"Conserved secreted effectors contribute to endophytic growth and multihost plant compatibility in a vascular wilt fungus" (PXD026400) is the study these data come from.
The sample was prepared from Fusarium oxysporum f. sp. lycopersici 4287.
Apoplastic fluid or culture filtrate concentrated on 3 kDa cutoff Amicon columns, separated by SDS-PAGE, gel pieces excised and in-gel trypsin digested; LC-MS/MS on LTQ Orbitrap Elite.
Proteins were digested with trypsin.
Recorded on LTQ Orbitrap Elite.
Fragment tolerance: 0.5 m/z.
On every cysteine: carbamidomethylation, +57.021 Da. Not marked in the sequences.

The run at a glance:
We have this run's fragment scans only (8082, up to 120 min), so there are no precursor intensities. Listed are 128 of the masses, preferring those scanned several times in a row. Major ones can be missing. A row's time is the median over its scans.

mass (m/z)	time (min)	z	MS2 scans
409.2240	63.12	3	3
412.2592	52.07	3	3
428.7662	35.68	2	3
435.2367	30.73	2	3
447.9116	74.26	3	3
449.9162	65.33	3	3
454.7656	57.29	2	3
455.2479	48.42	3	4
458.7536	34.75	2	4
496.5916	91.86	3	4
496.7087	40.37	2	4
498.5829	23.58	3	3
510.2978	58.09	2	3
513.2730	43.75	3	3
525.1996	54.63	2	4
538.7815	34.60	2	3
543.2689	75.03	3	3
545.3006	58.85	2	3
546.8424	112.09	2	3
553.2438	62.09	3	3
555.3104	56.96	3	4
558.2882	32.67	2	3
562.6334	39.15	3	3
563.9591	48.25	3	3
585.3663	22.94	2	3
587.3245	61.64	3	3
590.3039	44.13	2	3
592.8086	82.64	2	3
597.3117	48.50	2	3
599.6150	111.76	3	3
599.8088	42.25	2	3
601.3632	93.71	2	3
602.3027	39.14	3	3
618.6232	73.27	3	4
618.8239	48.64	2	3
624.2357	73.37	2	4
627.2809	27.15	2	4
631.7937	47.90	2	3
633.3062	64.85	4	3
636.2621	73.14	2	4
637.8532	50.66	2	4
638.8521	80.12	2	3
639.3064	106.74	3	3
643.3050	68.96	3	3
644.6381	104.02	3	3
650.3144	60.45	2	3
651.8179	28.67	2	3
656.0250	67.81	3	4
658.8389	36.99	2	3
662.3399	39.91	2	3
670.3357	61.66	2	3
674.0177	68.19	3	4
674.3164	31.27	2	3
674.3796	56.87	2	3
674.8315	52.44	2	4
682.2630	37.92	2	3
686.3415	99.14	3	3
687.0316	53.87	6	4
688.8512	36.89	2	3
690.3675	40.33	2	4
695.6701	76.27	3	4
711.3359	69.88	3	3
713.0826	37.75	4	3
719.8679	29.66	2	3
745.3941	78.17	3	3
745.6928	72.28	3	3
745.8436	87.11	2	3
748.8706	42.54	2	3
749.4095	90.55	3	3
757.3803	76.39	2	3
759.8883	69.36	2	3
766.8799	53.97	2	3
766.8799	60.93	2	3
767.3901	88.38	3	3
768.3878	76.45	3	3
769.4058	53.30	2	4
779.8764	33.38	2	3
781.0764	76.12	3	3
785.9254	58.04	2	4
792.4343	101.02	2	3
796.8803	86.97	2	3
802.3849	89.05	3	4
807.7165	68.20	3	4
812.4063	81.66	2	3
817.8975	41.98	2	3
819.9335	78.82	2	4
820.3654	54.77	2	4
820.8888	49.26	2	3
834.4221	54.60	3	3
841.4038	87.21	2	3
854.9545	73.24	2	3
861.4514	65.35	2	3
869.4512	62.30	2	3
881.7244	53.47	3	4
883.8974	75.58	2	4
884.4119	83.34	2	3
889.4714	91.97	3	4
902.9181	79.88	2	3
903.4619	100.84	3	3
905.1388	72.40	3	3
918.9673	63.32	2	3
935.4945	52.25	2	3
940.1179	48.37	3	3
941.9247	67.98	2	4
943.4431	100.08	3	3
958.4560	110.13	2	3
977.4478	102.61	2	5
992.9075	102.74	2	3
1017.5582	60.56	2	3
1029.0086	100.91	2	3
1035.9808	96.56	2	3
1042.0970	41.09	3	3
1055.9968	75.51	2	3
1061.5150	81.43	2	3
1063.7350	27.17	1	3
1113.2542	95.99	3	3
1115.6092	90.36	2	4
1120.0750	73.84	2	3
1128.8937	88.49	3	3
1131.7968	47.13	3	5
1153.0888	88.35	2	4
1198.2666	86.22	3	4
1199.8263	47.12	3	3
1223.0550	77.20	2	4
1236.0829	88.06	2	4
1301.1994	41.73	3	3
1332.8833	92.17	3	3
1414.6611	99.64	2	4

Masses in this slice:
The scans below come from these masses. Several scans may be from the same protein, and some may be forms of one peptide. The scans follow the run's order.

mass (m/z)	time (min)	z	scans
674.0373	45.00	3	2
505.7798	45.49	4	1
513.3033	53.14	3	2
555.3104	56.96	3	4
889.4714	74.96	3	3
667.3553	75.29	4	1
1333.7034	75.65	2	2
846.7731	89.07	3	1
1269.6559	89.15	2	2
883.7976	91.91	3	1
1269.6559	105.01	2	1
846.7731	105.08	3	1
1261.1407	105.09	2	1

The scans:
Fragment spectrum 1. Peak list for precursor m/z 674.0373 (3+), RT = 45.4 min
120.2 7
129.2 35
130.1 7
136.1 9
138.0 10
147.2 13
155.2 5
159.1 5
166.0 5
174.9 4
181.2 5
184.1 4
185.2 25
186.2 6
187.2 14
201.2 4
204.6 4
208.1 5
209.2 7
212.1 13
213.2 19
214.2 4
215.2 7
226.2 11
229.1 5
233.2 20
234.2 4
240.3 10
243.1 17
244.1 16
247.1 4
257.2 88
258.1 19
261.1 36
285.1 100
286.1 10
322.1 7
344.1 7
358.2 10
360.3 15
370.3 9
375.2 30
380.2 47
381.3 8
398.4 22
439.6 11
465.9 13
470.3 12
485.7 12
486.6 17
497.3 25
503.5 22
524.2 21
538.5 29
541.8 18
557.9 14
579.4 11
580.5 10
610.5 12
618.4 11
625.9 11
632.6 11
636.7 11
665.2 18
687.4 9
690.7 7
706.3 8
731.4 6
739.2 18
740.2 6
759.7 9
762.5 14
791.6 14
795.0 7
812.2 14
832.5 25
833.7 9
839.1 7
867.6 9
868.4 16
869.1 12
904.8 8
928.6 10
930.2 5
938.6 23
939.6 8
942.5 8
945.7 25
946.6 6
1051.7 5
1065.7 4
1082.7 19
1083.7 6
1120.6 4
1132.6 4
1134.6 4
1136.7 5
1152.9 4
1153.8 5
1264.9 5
Suggested sequence: HFIVIEQAHLTIDKNNK - 99%
Fragment ions:
147.2  y1
261.1  y2
375.2  y3
503.5  y4
618.4  y5
731.4  y6
832.5  y7
945.7  y8
1082.7  y9
1153.8  y10
762.5  y13^2
812.2  y14^2
868.4  y15^2
285.1  b2
398.4  b3
497.3  b4
610.5  b5
867.6  b7
938.6  b8
538.5  b9^2
759.7  b13^2
129.2  y1-H2O
358.2  y3-NH3
1065.7  y9-NH3
1136.7  y10-NH3
380.2  b3-H2O
257.2  a2
370.3  a3 or b6^2
541.8  y9^2 or y14^3
928.6  b16-H2O^2 or y8-NH3
120.2  imm F
381.3  b3-H2O M+1
939.6  b8 M+1
946.6  y8 M+1
1083.7  y9 M+1

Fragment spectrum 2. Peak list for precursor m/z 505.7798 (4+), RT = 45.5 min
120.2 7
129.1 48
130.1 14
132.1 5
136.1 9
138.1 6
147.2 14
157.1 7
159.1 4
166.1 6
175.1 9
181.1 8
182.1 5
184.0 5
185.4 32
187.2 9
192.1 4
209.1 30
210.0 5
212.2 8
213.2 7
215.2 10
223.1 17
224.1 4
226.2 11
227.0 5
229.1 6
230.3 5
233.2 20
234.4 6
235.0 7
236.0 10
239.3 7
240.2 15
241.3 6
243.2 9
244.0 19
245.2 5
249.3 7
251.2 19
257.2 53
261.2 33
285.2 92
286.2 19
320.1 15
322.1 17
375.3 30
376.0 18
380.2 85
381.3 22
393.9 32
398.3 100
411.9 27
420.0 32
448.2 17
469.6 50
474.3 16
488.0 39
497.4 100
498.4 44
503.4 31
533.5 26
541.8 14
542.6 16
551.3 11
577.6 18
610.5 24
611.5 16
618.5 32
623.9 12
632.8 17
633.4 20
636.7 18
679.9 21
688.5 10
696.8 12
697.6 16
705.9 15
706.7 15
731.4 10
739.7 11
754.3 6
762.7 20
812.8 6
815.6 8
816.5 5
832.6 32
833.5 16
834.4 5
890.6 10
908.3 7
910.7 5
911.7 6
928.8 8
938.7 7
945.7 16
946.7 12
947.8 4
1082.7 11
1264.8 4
Same neutral mass as scan 1, at another charge and at about the same time. Shared peaks include scan 1's y3, y4, y5, y6, y7, y8, y9 and y13^2.
Suggested sequence: HFIVIEQAHLTIDKNNK - 99%
Fragment ions:
147.2  y1
261.2  y2
375.3  y3
503.4  y4
618.5  y5
731.4  y6
832.6  y7
945.7  y8
1082.7  y9
577.6  y10^2
705.9  y12^2
762.7  y13^2
285.2  b2
398.3  b3
497.4  b4
249.3  b4^2
610.5  b5
938.7  b8
469.6  b8^2
129.1  y1-H2O
243.2  y2-H2O
1264.8  y11-NH3
928.8  b16-H2O^2
257.2  a2
541.8  y9^2 or y14^3
120.2  imm F
498.4  b4 M+1
833.5  y7 M+1
946.7  y8 M+1

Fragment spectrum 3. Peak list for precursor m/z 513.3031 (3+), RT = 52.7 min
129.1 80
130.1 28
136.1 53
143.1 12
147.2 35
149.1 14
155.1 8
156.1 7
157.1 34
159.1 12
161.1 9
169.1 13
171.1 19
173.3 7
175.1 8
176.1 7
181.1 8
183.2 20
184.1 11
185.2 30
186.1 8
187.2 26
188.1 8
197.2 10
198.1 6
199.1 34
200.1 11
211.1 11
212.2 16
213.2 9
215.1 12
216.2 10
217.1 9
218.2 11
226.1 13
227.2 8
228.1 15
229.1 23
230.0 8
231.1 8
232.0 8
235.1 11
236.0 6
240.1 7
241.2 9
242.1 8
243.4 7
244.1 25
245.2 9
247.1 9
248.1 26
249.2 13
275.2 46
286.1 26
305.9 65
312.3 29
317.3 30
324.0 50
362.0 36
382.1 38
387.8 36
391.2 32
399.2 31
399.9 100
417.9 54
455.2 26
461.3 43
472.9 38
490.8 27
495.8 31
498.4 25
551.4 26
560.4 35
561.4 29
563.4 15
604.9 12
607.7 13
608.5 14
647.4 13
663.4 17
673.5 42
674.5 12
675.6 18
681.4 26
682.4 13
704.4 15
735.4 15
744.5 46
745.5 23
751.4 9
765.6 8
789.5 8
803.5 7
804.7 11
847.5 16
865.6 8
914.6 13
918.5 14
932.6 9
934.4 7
Suggested sequence: TPLTPNGIALVADKK - 99%
Fragment ions:
147.2  y1
275.2  y2
461.3  y4
560.4  y5
673.5  y6
744.5  y7
914.6  y9
305.9  y9^3
563.4  y11^2
199.1  b2
312.3  b3
681.4  b7
865.6  b9
129.1  y1-H2O
181.1  b2-H2O
663.4  b7-H2O
171.1  a2
674.5  y6 M+1
682.4  b7 M+1
745.5  y7 M+1

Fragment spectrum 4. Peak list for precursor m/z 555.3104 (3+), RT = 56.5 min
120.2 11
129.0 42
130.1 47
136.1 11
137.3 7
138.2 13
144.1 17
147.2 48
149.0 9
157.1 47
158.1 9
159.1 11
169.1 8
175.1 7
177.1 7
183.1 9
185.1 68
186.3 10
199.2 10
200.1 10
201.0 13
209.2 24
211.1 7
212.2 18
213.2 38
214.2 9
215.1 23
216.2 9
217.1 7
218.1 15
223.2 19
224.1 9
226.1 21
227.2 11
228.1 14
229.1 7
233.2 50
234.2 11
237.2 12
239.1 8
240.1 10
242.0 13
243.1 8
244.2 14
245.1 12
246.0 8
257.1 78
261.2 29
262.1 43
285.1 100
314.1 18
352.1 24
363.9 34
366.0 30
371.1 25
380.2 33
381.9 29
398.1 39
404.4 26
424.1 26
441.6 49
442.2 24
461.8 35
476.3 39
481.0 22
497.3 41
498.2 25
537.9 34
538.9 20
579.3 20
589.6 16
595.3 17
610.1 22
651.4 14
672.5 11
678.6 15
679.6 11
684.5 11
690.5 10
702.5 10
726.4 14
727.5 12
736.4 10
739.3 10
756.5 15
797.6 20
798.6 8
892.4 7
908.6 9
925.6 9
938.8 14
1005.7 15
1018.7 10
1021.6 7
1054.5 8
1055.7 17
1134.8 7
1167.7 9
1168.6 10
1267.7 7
Relative to scan 1, this peptide measures about 356.18 Da lighter. Shared peaks include that scan's b2, b3, b4 and y1. Moved by the same mass, divided by the ion's charge: that scan's y5 to 262.1 (y2 here), y7 to 476.3 (y4 here), y9 to 726.4 (y6 here), y10 to 797.6 (y7 here), y15^2 to 690.5 (y12^2 here).
Suggested sequence: HFIVIEQAHLTIDK - 99%
Fragment ions:
147.2  y1
262.1  y2
476.3  y4
726.4  y6
363.9  y6^2
797.6  y7
925.6  y8
1054.5  y9
1167.7  y10
690.5  y12^2
285.1  b2
398.1  b3
497.3  b4
739.3  b6
129.0  y1-H2O
130.1  y1-NH3
380.2  b3-H2O
257.1  a2
120.2  imm F
798.6  y7 M+1

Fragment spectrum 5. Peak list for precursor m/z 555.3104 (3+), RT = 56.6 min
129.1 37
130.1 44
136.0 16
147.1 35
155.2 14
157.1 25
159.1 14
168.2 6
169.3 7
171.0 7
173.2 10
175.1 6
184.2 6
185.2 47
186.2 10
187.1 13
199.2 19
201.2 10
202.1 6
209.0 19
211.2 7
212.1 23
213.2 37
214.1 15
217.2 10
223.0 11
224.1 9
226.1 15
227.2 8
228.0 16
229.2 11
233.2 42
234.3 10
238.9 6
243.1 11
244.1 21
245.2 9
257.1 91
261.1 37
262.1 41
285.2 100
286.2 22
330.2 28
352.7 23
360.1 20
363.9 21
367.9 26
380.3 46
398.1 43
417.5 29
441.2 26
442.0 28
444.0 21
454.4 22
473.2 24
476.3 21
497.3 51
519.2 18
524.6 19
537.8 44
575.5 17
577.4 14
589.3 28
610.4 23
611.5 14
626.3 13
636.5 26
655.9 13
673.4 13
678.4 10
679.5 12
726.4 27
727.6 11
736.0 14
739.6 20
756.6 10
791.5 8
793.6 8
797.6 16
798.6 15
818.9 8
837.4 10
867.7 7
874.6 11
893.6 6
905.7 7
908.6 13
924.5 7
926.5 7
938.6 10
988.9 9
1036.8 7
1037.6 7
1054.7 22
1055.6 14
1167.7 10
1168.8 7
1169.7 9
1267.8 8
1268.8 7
Same precursor as scan 4 and at about the same time. The peaks in common include scan 4's b6, y1, y2, y4, y6, y6^2, y9 and y10.
Suggested sequence: HFIVIEQAHLTIDK - 99%
Fragment ions:
147.1  y1
262.1  y2
476.3  y4
238.9  y4^2
589.3  y5
726.4  y6
363.9  y6^2
1054.7  y9
1167.7  y10
285.2  b2
398.1  b3
497.3  b4
610.4  b5
739.6  b6
938.6  b8
129.1  y1-H2O
130.1  y1-NH3
244.1  y2-H2O
1037.6  y9-NH3
380.3  b3-H2O
636.5  b11-H2O^2
257.1  a2
727.6  y6 M+1
1055.6  y9 M+1
1168.8  y10 M+1

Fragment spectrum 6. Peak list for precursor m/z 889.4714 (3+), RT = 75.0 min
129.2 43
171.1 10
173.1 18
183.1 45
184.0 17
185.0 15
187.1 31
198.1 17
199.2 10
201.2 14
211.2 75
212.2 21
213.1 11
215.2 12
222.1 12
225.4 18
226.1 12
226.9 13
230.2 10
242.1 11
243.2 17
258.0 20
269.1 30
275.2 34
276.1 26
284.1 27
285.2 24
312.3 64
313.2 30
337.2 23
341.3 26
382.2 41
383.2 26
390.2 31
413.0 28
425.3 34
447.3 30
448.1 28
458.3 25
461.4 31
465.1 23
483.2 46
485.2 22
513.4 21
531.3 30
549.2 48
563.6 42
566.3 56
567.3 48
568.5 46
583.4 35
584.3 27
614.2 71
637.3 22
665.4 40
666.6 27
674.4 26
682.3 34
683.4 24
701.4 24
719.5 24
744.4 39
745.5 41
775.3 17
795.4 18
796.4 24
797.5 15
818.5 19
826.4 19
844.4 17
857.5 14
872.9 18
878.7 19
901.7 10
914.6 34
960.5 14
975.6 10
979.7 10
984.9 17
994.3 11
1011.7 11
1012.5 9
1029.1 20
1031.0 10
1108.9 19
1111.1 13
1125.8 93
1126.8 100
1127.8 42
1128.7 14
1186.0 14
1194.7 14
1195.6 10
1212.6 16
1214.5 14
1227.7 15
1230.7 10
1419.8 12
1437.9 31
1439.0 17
Against scan 3, this peptide measures about 1128.50 Da heavier. Shared peaks include that scan's y2, y4, y7, y9 and y11^2.
Suggested sequence: QNGEATVISDGGTPLTPNGIALVADKK - 99%
Fragment ions:
275.2  y2
390.2  y3
461.4  y4
337.2  y6^2
744.4  y7
857.5  y8
914.6  y9
1125.8  y11
563.6  y11^2
826.4  y17^2
243.2  b2
1230.7  b13
129.2  y1-H2O
1011.7  y10-NH3
226.1  b2-NH3
682.3  b7-H2O
795.4  b8-H2O
796.4  b8-NH3
215.2  a2 or b4^2
1212.6  y25^2 or b13-H2O
797.5  b8-NH3 M+1

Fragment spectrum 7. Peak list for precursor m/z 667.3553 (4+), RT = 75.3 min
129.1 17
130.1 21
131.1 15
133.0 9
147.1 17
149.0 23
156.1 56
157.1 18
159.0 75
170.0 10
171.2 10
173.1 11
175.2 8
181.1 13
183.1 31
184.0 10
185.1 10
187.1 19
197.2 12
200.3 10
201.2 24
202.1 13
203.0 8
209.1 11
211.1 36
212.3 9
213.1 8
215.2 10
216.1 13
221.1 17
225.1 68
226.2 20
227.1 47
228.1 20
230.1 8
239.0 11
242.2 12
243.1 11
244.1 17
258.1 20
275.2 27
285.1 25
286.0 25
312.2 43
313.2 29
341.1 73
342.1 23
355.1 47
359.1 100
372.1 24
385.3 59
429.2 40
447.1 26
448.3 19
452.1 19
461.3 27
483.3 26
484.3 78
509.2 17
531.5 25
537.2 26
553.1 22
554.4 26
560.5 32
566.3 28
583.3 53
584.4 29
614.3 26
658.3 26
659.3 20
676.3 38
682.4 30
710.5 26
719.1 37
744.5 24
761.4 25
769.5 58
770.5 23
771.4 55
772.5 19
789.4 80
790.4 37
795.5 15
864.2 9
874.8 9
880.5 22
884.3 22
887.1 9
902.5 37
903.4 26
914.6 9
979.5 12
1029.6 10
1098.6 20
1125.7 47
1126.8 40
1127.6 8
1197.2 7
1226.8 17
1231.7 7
The same neutral mass as scan 6, in a different charge state and at about the same time. Recurring here: scan 6's y2, y4, y7, y9 and y11.
Suggested sequence: QNGEATVISDGGTPLTPNGIALVADKK - 99%
Fragment ions:
147.1  y1
275.2  y2
461.3  y4
560.5  y5
744.5  y7
914.6  y9
1125.7  y11
1226.8  y12
719.1  y14^2
769.5  y15^2
884.3  y18^2
429.2  b4
771.4  b16^2
130.1  y1-NH3
225.1  b2-H2O
483.3  b5-NH3
583.3  b6-H2O
682.4  b7-H2O
795.5  b8-H2O
215.2  a2 or b4^2
1126.8  y11 M+1

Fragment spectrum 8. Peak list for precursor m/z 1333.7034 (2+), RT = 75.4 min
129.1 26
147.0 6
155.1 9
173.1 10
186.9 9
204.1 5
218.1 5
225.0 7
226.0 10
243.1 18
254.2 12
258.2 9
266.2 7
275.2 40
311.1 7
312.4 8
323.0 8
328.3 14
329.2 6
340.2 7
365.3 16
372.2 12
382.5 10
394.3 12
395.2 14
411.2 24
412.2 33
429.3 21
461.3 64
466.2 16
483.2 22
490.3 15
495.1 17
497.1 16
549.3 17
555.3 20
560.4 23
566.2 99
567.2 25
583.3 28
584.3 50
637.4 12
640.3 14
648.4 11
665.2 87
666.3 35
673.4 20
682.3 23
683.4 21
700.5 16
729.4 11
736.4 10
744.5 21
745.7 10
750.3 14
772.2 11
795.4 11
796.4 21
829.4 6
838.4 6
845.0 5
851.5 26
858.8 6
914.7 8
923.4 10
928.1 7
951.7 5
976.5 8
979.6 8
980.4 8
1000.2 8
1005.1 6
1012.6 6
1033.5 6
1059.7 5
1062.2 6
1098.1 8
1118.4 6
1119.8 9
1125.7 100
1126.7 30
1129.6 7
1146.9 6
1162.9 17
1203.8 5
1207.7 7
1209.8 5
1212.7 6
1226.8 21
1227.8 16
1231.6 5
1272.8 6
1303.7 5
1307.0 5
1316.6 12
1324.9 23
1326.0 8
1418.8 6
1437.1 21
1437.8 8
Same neutral mass as scan 6, at another charge and at about the same time. Shared peaks include scan 6's b2, y2, y4, y7, y9 and y11.
Suggested sequence: QNGEATVISDGGTPLTPNGIALVADKK - 99%
Fragment ions:
275.2  y2
461.3  y4
560.4  y5
673.4  y6
744.5  y7
914.7  y9
1125.7  y11
1226.8  y12
1119.8  y23^2
243.1  b2
429.3  b4
700.5  b7
1129.6  b12
129.1  y1-H2O
258.2  y2-NH3
1209.8  y12-NH3
1203.8  y25-H2O^2
225.0  b2-H2O
411.2  b4-H2O
412.2  b4-NH3
483.2  b5-NH3
583.3  b6-H2O
584.3  b6-NH3
795.4  b8-H2O
796.4  b8-NH3
1324.9  precursor-H2O^2
745.7  y7 M+1
1126.7  y11 M+1
1227.8  y12 M+1

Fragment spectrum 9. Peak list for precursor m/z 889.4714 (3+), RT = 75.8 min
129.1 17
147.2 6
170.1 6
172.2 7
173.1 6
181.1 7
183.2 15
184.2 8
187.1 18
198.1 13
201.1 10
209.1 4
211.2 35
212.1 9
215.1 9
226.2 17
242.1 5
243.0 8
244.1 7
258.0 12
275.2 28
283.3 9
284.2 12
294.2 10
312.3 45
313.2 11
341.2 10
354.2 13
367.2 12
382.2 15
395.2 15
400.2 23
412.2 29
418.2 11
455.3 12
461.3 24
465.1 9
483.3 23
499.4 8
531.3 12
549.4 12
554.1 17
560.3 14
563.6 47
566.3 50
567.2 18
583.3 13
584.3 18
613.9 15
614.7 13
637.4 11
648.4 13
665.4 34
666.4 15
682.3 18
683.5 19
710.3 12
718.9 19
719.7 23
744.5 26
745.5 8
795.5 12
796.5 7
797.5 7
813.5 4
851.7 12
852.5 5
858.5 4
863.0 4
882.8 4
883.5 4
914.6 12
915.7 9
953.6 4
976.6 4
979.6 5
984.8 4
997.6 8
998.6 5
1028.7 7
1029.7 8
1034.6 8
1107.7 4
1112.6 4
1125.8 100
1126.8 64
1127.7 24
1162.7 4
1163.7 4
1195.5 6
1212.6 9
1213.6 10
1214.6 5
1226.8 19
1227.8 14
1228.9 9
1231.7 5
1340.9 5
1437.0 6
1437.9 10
Same precursor as scan 6. Recurring here: that scan's b2, y2, y4, y7, y9, y11 and y11^2.
Suggested sequence: QNGEATVISDGGTPLTPNGIALVADKK - 99%
Fragment ions:
147.2  y1
275.2  y2
461.3  y4
560.3  y5
744.5  y7
914.6  y9
1028.7  y10
1125.8  y11
563.6  y11^2
1226.8  y12
613.9  y12^2
1437.0  y14
718.9  y14^2
243.0  b2
813.5  b8
997.6  b21^2
129.1  y1-H2O
1107.7  y11-H2O
226.2  b2-NH3
412.2  b4-NH3
483.3  b5-NH3
583.3  b6-H2O
584.3  b6-NH3
682.3  b7-H2O
795.5  b8-H2O
1112.6  b12-NH3
1213.6  b13-NH3
215.1  a2
1212.6  y25^2 or b13-H2O
745.5  y7 M+1
1126.8  y11 M+1
1214.6  b13-NH3 M+1
1227.8  y12 M+1

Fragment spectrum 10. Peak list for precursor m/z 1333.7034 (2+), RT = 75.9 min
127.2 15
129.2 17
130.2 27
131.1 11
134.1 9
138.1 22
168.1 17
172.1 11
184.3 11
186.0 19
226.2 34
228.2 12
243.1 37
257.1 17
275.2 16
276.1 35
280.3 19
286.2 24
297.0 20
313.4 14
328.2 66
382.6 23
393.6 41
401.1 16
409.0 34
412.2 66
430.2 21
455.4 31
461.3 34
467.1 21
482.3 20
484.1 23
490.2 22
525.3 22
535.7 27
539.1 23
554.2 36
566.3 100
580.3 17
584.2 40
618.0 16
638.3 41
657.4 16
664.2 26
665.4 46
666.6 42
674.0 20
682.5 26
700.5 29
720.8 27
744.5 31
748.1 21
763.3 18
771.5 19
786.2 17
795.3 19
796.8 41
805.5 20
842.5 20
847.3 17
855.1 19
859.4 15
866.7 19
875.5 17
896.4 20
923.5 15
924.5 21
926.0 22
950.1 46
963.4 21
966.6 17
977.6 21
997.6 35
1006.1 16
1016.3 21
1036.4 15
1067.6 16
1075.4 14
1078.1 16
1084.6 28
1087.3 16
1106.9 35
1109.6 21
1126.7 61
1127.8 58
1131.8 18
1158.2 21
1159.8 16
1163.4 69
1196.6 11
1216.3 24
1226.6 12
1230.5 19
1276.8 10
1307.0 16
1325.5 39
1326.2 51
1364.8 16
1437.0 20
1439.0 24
Same precursor as scan 8 and at about the same time. Shared peaks include that scan's b2, b7, y2, y4, y7 and y12.
Suggested sequence: QNGEATVISDGGTPLTPNGIALVADKK - 90%
Fragment ions:
275.2  y2
461.3  y4
744.5  y7
1226.6  y12
1437.0  y14
243.1  b2
700.5  b7
1230.5  b13
129.2  y1-H2O
130.2  y1-NH3
226.2  b2-NH3
412.2  b4-NH3
482.3  b5-H2O
584.2  b6-NH3
682.5  b7-H2O
795.3  b8-H2O
997.6  b10-H2O

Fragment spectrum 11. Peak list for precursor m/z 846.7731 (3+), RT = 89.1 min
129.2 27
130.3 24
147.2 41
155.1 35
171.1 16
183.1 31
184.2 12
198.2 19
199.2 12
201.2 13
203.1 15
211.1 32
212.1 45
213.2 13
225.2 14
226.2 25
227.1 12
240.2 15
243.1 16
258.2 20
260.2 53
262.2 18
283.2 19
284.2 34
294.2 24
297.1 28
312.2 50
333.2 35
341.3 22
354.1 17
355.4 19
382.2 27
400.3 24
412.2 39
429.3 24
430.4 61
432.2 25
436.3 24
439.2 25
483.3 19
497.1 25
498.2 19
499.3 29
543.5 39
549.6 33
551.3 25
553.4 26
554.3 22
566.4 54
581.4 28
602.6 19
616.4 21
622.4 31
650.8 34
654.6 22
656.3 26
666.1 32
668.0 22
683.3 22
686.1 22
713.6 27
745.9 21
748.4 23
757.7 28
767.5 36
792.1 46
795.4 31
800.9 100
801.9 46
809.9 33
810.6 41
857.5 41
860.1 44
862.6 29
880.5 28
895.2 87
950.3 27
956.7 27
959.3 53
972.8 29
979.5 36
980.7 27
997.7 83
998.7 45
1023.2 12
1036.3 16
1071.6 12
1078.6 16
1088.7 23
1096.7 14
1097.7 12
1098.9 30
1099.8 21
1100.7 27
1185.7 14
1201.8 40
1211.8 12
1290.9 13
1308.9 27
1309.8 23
Relative to scan 7, the neutral mass is about 128.09 Da lighter. Shared peaks include scan 7's b4 and y1. Shifted by that mass: that scan's y4 to 333.2 (y3 here), y5 to 432.2 (y4 here), y7 to 616.4 (y6 here), y12 to 1098.9 (y11 here).
Suggested sequence: QNGEATVISDGGTPLTPNGIALVADK - 90%
Fragment ions:
147.2  y1
262.2  y2
333.2  y3
432.2  y4
616.4  y6
1098.9  y11
1211.8  y12
1308.9  y13
243.1  b2
429.3  b4
129.2  y1-H2O
225.2  b2-H2O
226.2  b2-NH3
283.2  b3-NH3
483.3  b5-NH3
683.3  b7-NH3
795.4  b8-H2O
997.7  y10 or b21^2
1099.8  y11 M+1
1309.8  y13 M+1

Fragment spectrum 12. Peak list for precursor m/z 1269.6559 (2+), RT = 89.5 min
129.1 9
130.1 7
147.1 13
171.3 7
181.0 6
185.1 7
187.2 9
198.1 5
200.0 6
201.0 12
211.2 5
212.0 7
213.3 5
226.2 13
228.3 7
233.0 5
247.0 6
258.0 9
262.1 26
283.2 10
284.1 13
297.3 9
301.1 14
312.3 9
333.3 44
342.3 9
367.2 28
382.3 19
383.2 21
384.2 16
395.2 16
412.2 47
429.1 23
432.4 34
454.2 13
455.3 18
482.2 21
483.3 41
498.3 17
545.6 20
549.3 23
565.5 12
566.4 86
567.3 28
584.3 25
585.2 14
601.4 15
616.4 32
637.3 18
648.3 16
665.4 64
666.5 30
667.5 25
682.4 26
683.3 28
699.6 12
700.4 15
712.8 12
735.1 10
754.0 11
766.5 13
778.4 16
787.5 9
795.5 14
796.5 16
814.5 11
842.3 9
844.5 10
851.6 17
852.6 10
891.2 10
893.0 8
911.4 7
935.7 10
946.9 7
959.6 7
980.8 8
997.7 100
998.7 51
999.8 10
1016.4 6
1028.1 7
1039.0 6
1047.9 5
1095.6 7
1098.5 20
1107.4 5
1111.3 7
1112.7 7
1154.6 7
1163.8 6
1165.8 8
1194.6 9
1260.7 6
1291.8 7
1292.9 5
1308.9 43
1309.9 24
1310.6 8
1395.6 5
Same neutral mass as scan 11, in a different charge state and at about the same time. The peaks in common include scan 11's b4, y1, y2, y3, y4, y6, y11 and y13.
Suggested sequence: QNGEATVISDGGTPLTPNGIALVADK - 90%
Fragment ions:
147.1  y1
262.1  y2
333.3  y3
432.4  y4
545.6  y5
616.4  y6
997.7  y10
1098.5  y11
1308.9  y13
429.1  b4
601.4  b6
700.4  b7
1291.8  y13-NH3
226.2  b2-NH3
283.2  b3-NH3
412.2  b4-NH3
482.2  b5-H2O
483.3  b5-NH3
584.3  b6-NH3
682.4  b7-H2O
683.3  b7-NH3
795.5  b8-H2O
796.5  b8-NH3
1112.7  b12-NH3
1260.7  precursor-H2O^2
998.7  y10 M+1
1292.9  y13-NH3 M+1
1309.9  y13 M+1

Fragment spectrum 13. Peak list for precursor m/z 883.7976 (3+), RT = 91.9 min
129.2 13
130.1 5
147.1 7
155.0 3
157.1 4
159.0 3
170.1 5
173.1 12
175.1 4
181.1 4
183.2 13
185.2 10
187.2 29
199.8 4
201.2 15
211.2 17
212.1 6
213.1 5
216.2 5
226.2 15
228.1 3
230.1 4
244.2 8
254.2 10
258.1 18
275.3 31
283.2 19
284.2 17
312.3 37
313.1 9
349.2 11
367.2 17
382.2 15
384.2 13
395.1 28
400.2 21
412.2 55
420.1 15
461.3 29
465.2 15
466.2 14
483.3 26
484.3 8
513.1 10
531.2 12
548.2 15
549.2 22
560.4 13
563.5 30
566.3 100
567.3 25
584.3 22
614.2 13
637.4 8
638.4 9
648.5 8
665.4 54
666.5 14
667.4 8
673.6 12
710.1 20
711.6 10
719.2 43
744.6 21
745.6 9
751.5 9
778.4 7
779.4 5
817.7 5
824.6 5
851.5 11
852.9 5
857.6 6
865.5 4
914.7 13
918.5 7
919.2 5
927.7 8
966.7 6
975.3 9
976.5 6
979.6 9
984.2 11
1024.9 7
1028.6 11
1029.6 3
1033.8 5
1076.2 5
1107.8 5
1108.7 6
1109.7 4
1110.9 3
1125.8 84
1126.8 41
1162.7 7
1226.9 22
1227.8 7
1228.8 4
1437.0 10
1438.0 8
Relative to scan 7, the neutral mass is about 17.02 Da lighter. The peaks in common include scan 7's y2, y4, y5, y7, y9, y11, y12 and y14^2. Moved by the same mass: that scan's b4 to 412.2.
Suggested sequence: (pyro)-QNGEATVISDGGTPLTPNGIALVADKK - 99%
Fragment ions:
147.1  y1
275.3  y2
461.3  y4
560.4  y5
673.6  y6
744.6  y7
857.6  y8
914.7  y9
1028.6  y10
1125.8  y11
563.5  y11^2
1226.9  y12
1437.0  y14
719.2  y14^2
927.7  y19^2
984.2  y20^2
1033.8  y21^2
226.2  b2
283.2  b3
412.2  b4
483.3  b5
584.3  b6
129.2  y1-H2O
1107.8  y11-H2O
1108.7  y11-NH3
710.1  y14-H2O^2
817.7  y17-H2O^2
975.3  y20-H2O^2
395.1  b4-NH3
465.2  b5-H2O
566.3  b6-H2O
665.4  b7-H2O
778.4  b8-H2O
865.5  b9-H2O
484.3  b5 M+1
666.5  b7-H2O M+1
745.6  y7 M+1
1029.6  y10 M+1
1109.7  y11-NH3 M+1
1126.8  y11 M+1
1227.8  y12 M+1
1438.0  y14 M+1

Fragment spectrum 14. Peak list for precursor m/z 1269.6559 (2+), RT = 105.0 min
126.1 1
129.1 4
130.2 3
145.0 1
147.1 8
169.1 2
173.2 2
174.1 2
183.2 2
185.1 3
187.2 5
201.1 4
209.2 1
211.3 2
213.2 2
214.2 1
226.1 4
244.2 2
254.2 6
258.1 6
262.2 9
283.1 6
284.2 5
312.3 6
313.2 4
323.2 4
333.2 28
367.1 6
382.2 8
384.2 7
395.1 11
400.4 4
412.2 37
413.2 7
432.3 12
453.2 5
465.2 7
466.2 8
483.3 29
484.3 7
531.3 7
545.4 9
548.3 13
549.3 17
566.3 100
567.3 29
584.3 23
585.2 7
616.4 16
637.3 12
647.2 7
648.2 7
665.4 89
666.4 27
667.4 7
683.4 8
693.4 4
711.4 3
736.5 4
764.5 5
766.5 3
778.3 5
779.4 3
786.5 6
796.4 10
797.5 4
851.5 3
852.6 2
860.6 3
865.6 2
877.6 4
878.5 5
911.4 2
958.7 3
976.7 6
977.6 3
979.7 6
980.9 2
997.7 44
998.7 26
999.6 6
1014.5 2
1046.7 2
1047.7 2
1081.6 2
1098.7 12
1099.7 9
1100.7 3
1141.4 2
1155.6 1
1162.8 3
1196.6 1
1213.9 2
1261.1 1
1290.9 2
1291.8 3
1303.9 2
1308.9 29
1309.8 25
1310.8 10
The same precursor as scan 12, but 15 min later. Shared peaks include scan 12's y2, y3, y4, y5, y6, y10, y11 and y13.
Suggested sequence: QNGEATVISDGGTPLTPNGIALVADK - 90%
Fragment ions:
147.1  y1
262.2  y2
333.2  y3
432.3  y4
545.4  y5
616.4  y6
786.5  y8
997.7  y10
1098.7  y11
1308.9  y13
129.1  y1-H2O
979.7  y10-H2O
1290.9  y13-H2O
1291.8  y13-NH3
226.1  b2-NH3
283.1  b3-NH3
412.2  b4-NH3
483.3  b5-NH3
584.3  b6-NH3
683.4  b7-NH3
796.4  b8-NH3
413.2  b4-NH3 M+1
484.3  b5-NH3 M+1
585.2  b6-NH3 M+1
797.5  b8-NH3 M+1
998.7  y10 M+1
1099.7  y11 M+1
1309.8  y13 M+1

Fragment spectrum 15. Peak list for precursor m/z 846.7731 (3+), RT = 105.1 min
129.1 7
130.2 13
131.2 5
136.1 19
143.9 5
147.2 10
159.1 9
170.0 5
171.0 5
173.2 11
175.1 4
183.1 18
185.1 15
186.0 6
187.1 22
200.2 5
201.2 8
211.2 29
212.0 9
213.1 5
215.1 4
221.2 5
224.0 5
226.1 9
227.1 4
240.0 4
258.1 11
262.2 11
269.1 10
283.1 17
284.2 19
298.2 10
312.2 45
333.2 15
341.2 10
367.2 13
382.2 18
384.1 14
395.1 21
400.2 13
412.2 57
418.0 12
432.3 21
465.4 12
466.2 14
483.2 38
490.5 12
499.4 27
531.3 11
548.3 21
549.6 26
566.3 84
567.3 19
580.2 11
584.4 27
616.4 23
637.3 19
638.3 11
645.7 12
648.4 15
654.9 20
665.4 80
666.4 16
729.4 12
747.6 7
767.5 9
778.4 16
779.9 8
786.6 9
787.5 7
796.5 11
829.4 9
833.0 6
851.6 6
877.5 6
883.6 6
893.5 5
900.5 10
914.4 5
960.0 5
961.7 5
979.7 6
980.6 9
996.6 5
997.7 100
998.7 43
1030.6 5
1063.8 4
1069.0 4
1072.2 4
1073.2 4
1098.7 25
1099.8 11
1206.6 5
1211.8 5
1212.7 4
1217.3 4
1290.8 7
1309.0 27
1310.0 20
Same precursor as scan 11, but 16 min later. Recurring here: that scan's y1, y2, y3, y4, y11, y12 and y13.
Suggested sequence: QNGEATVISDGGTPLTPNGIALVADK - 99%
Fragment ions:
147.2  y1
262.2  y2
333.2  y3
432.3  y4
729.4  y7
786.6  y8
997.7  y10
1098.7  y11
1211.8  y12
1309.0  y13
654.9  y13^2
130.2  y1-NH3
979.7  y10-H2O
980.6  y10-NH3
1290.8  y13-H2O
412.2  b4-NH3
483.2  b5-NH3
796.5  b8-NH3
900.5  b9 or y9
998.7  y10 M+1
1099.8  y11 M+1
1310.0  y13 M+1

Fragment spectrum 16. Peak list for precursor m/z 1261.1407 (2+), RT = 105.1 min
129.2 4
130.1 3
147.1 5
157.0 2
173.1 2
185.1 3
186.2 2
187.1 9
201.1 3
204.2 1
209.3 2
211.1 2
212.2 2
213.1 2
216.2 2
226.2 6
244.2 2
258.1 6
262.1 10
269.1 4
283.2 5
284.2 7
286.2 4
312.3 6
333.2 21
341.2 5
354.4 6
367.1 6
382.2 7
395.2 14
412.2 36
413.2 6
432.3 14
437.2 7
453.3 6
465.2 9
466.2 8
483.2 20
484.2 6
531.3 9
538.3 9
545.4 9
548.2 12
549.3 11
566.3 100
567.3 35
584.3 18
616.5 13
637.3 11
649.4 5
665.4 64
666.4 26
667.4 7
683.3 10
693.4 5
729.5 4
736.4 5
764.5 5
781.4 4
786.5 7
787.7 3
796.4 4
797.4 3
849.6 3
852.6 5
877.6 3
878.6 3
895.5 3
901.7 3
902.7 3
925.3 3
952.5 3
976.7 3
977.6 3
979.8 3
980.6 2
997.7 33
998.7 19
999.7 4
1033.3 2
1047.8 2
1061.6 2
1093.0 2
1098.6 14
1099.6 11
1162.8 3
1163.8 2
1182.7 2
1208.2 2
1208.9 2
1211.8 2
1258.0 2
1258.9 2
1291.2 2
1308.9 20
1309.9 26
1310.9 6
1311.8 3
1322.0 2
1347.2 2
Compared with scan 12, this peptide measures about 17.03 Da lighter. Recurring here: scan 12's y2, y3, y4, y5, y6, y10, y11 and y13. Moved by the same mass: scan 12's b4 to 412.2, b6 to 584.3, b7 to 683.3.
Suggested sequence: (pyro)-QNGEATVISDGGTPLTPNGIALVADK - 99%
Fragment ions:
147.1  y1
262.1  y2
333.2  y3
432.3  y4
545.4  y5
616.5  y6
729.5  y7
786.5  y8
997.7  y10
1098.6  y11
1211.8  y12
1308.9  y13
226.2  b2
283.2  b3
412.2  b4
483.2  b5
584.3  b6
683.3  b7
796.4  b8
129.2  y1-H2O
244.2  y2-H2O
395.2  b4-NH3
465.2  b5-H2O
566.3  b6-H2O
665.4  b7-H2O
413.2  b4 M+1
484.2  b5 M+1
567.3  b6-H2O M+1
787.7  y8 M+1
998.7  y10 M+1
1099.6  y11 M+1

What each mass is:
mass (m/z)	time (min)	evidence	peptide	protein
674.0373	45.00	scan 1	HFIVIEQAHLTIDKNNK	DUF7907 domain-containing protein (A0A0J9V255)
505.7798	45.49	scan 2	HFIVIEQAHLTIDKNNK	DUF7907 domain-containing protein (A0A0J9V255)
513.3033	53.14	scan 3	TPLTPNGIALVADKK	DUF7907 domain-containing protein (A0A0J9V255)
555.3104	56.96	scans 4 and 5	HFIVIEQAHLTIDK	DUF7907 domain-containing protein (A0A0J9V255)
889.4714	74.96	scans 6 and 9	QNGEATVISDGGTPLTPNGIALVADKK	DUF7907 domain-containing protein (A0A0J9V255)
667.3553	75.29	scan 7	QNGEATVISDGGTPLTPNGIALVADKK	DUF7907 domain-containing protein (A0A0J9V255)
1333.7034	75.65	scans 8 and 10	QNGEATVISDGGTPLTPNGIALVADKK	DUF7907 domain-containing protein (A0A0J9V255)
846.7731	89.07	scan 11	QNGEATVISDGGTPLTPNGIALVADK	DUF7907 domain-containing protein (A0A0J9V255)
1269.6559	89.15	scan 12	QNGEATVISDGGTPLTPNGIALVADK	DUF7907 domain-containing protein (A0A0J9V255)
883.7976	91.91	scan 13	(pyro)-QNGEATVISDGGTPLTPNGIALVADKK	DUF7907 domain-containing protein (A0A0J9V255)
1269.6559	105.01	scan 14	QNGEATVISDGGTPLTPNGIALVADK	DUF7907 domain-containing protein (A0A0J9V255)
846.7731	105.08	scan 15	QNGEATVISDGGTPLTPNGIALVADK	DUF7907 domain-containing protein (A0A0J9V255)
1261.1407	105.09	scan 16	(pyro)-QNGEATVISDGGTPLTPNGIALVADK	DUF7907 domain-containing protein (A0A0J9V255)

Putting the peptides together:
- Scans 1, 2, 3, 4, 5, 6, 7, 8, 9, 10, 11, 12, 13, 14, 15 and 16: 5 peptides of DUF7907 domain-containing protein (FOXG_07845, A0A0J9V255). These scans cover residues 92-118 and 167-183 of its 237 residues.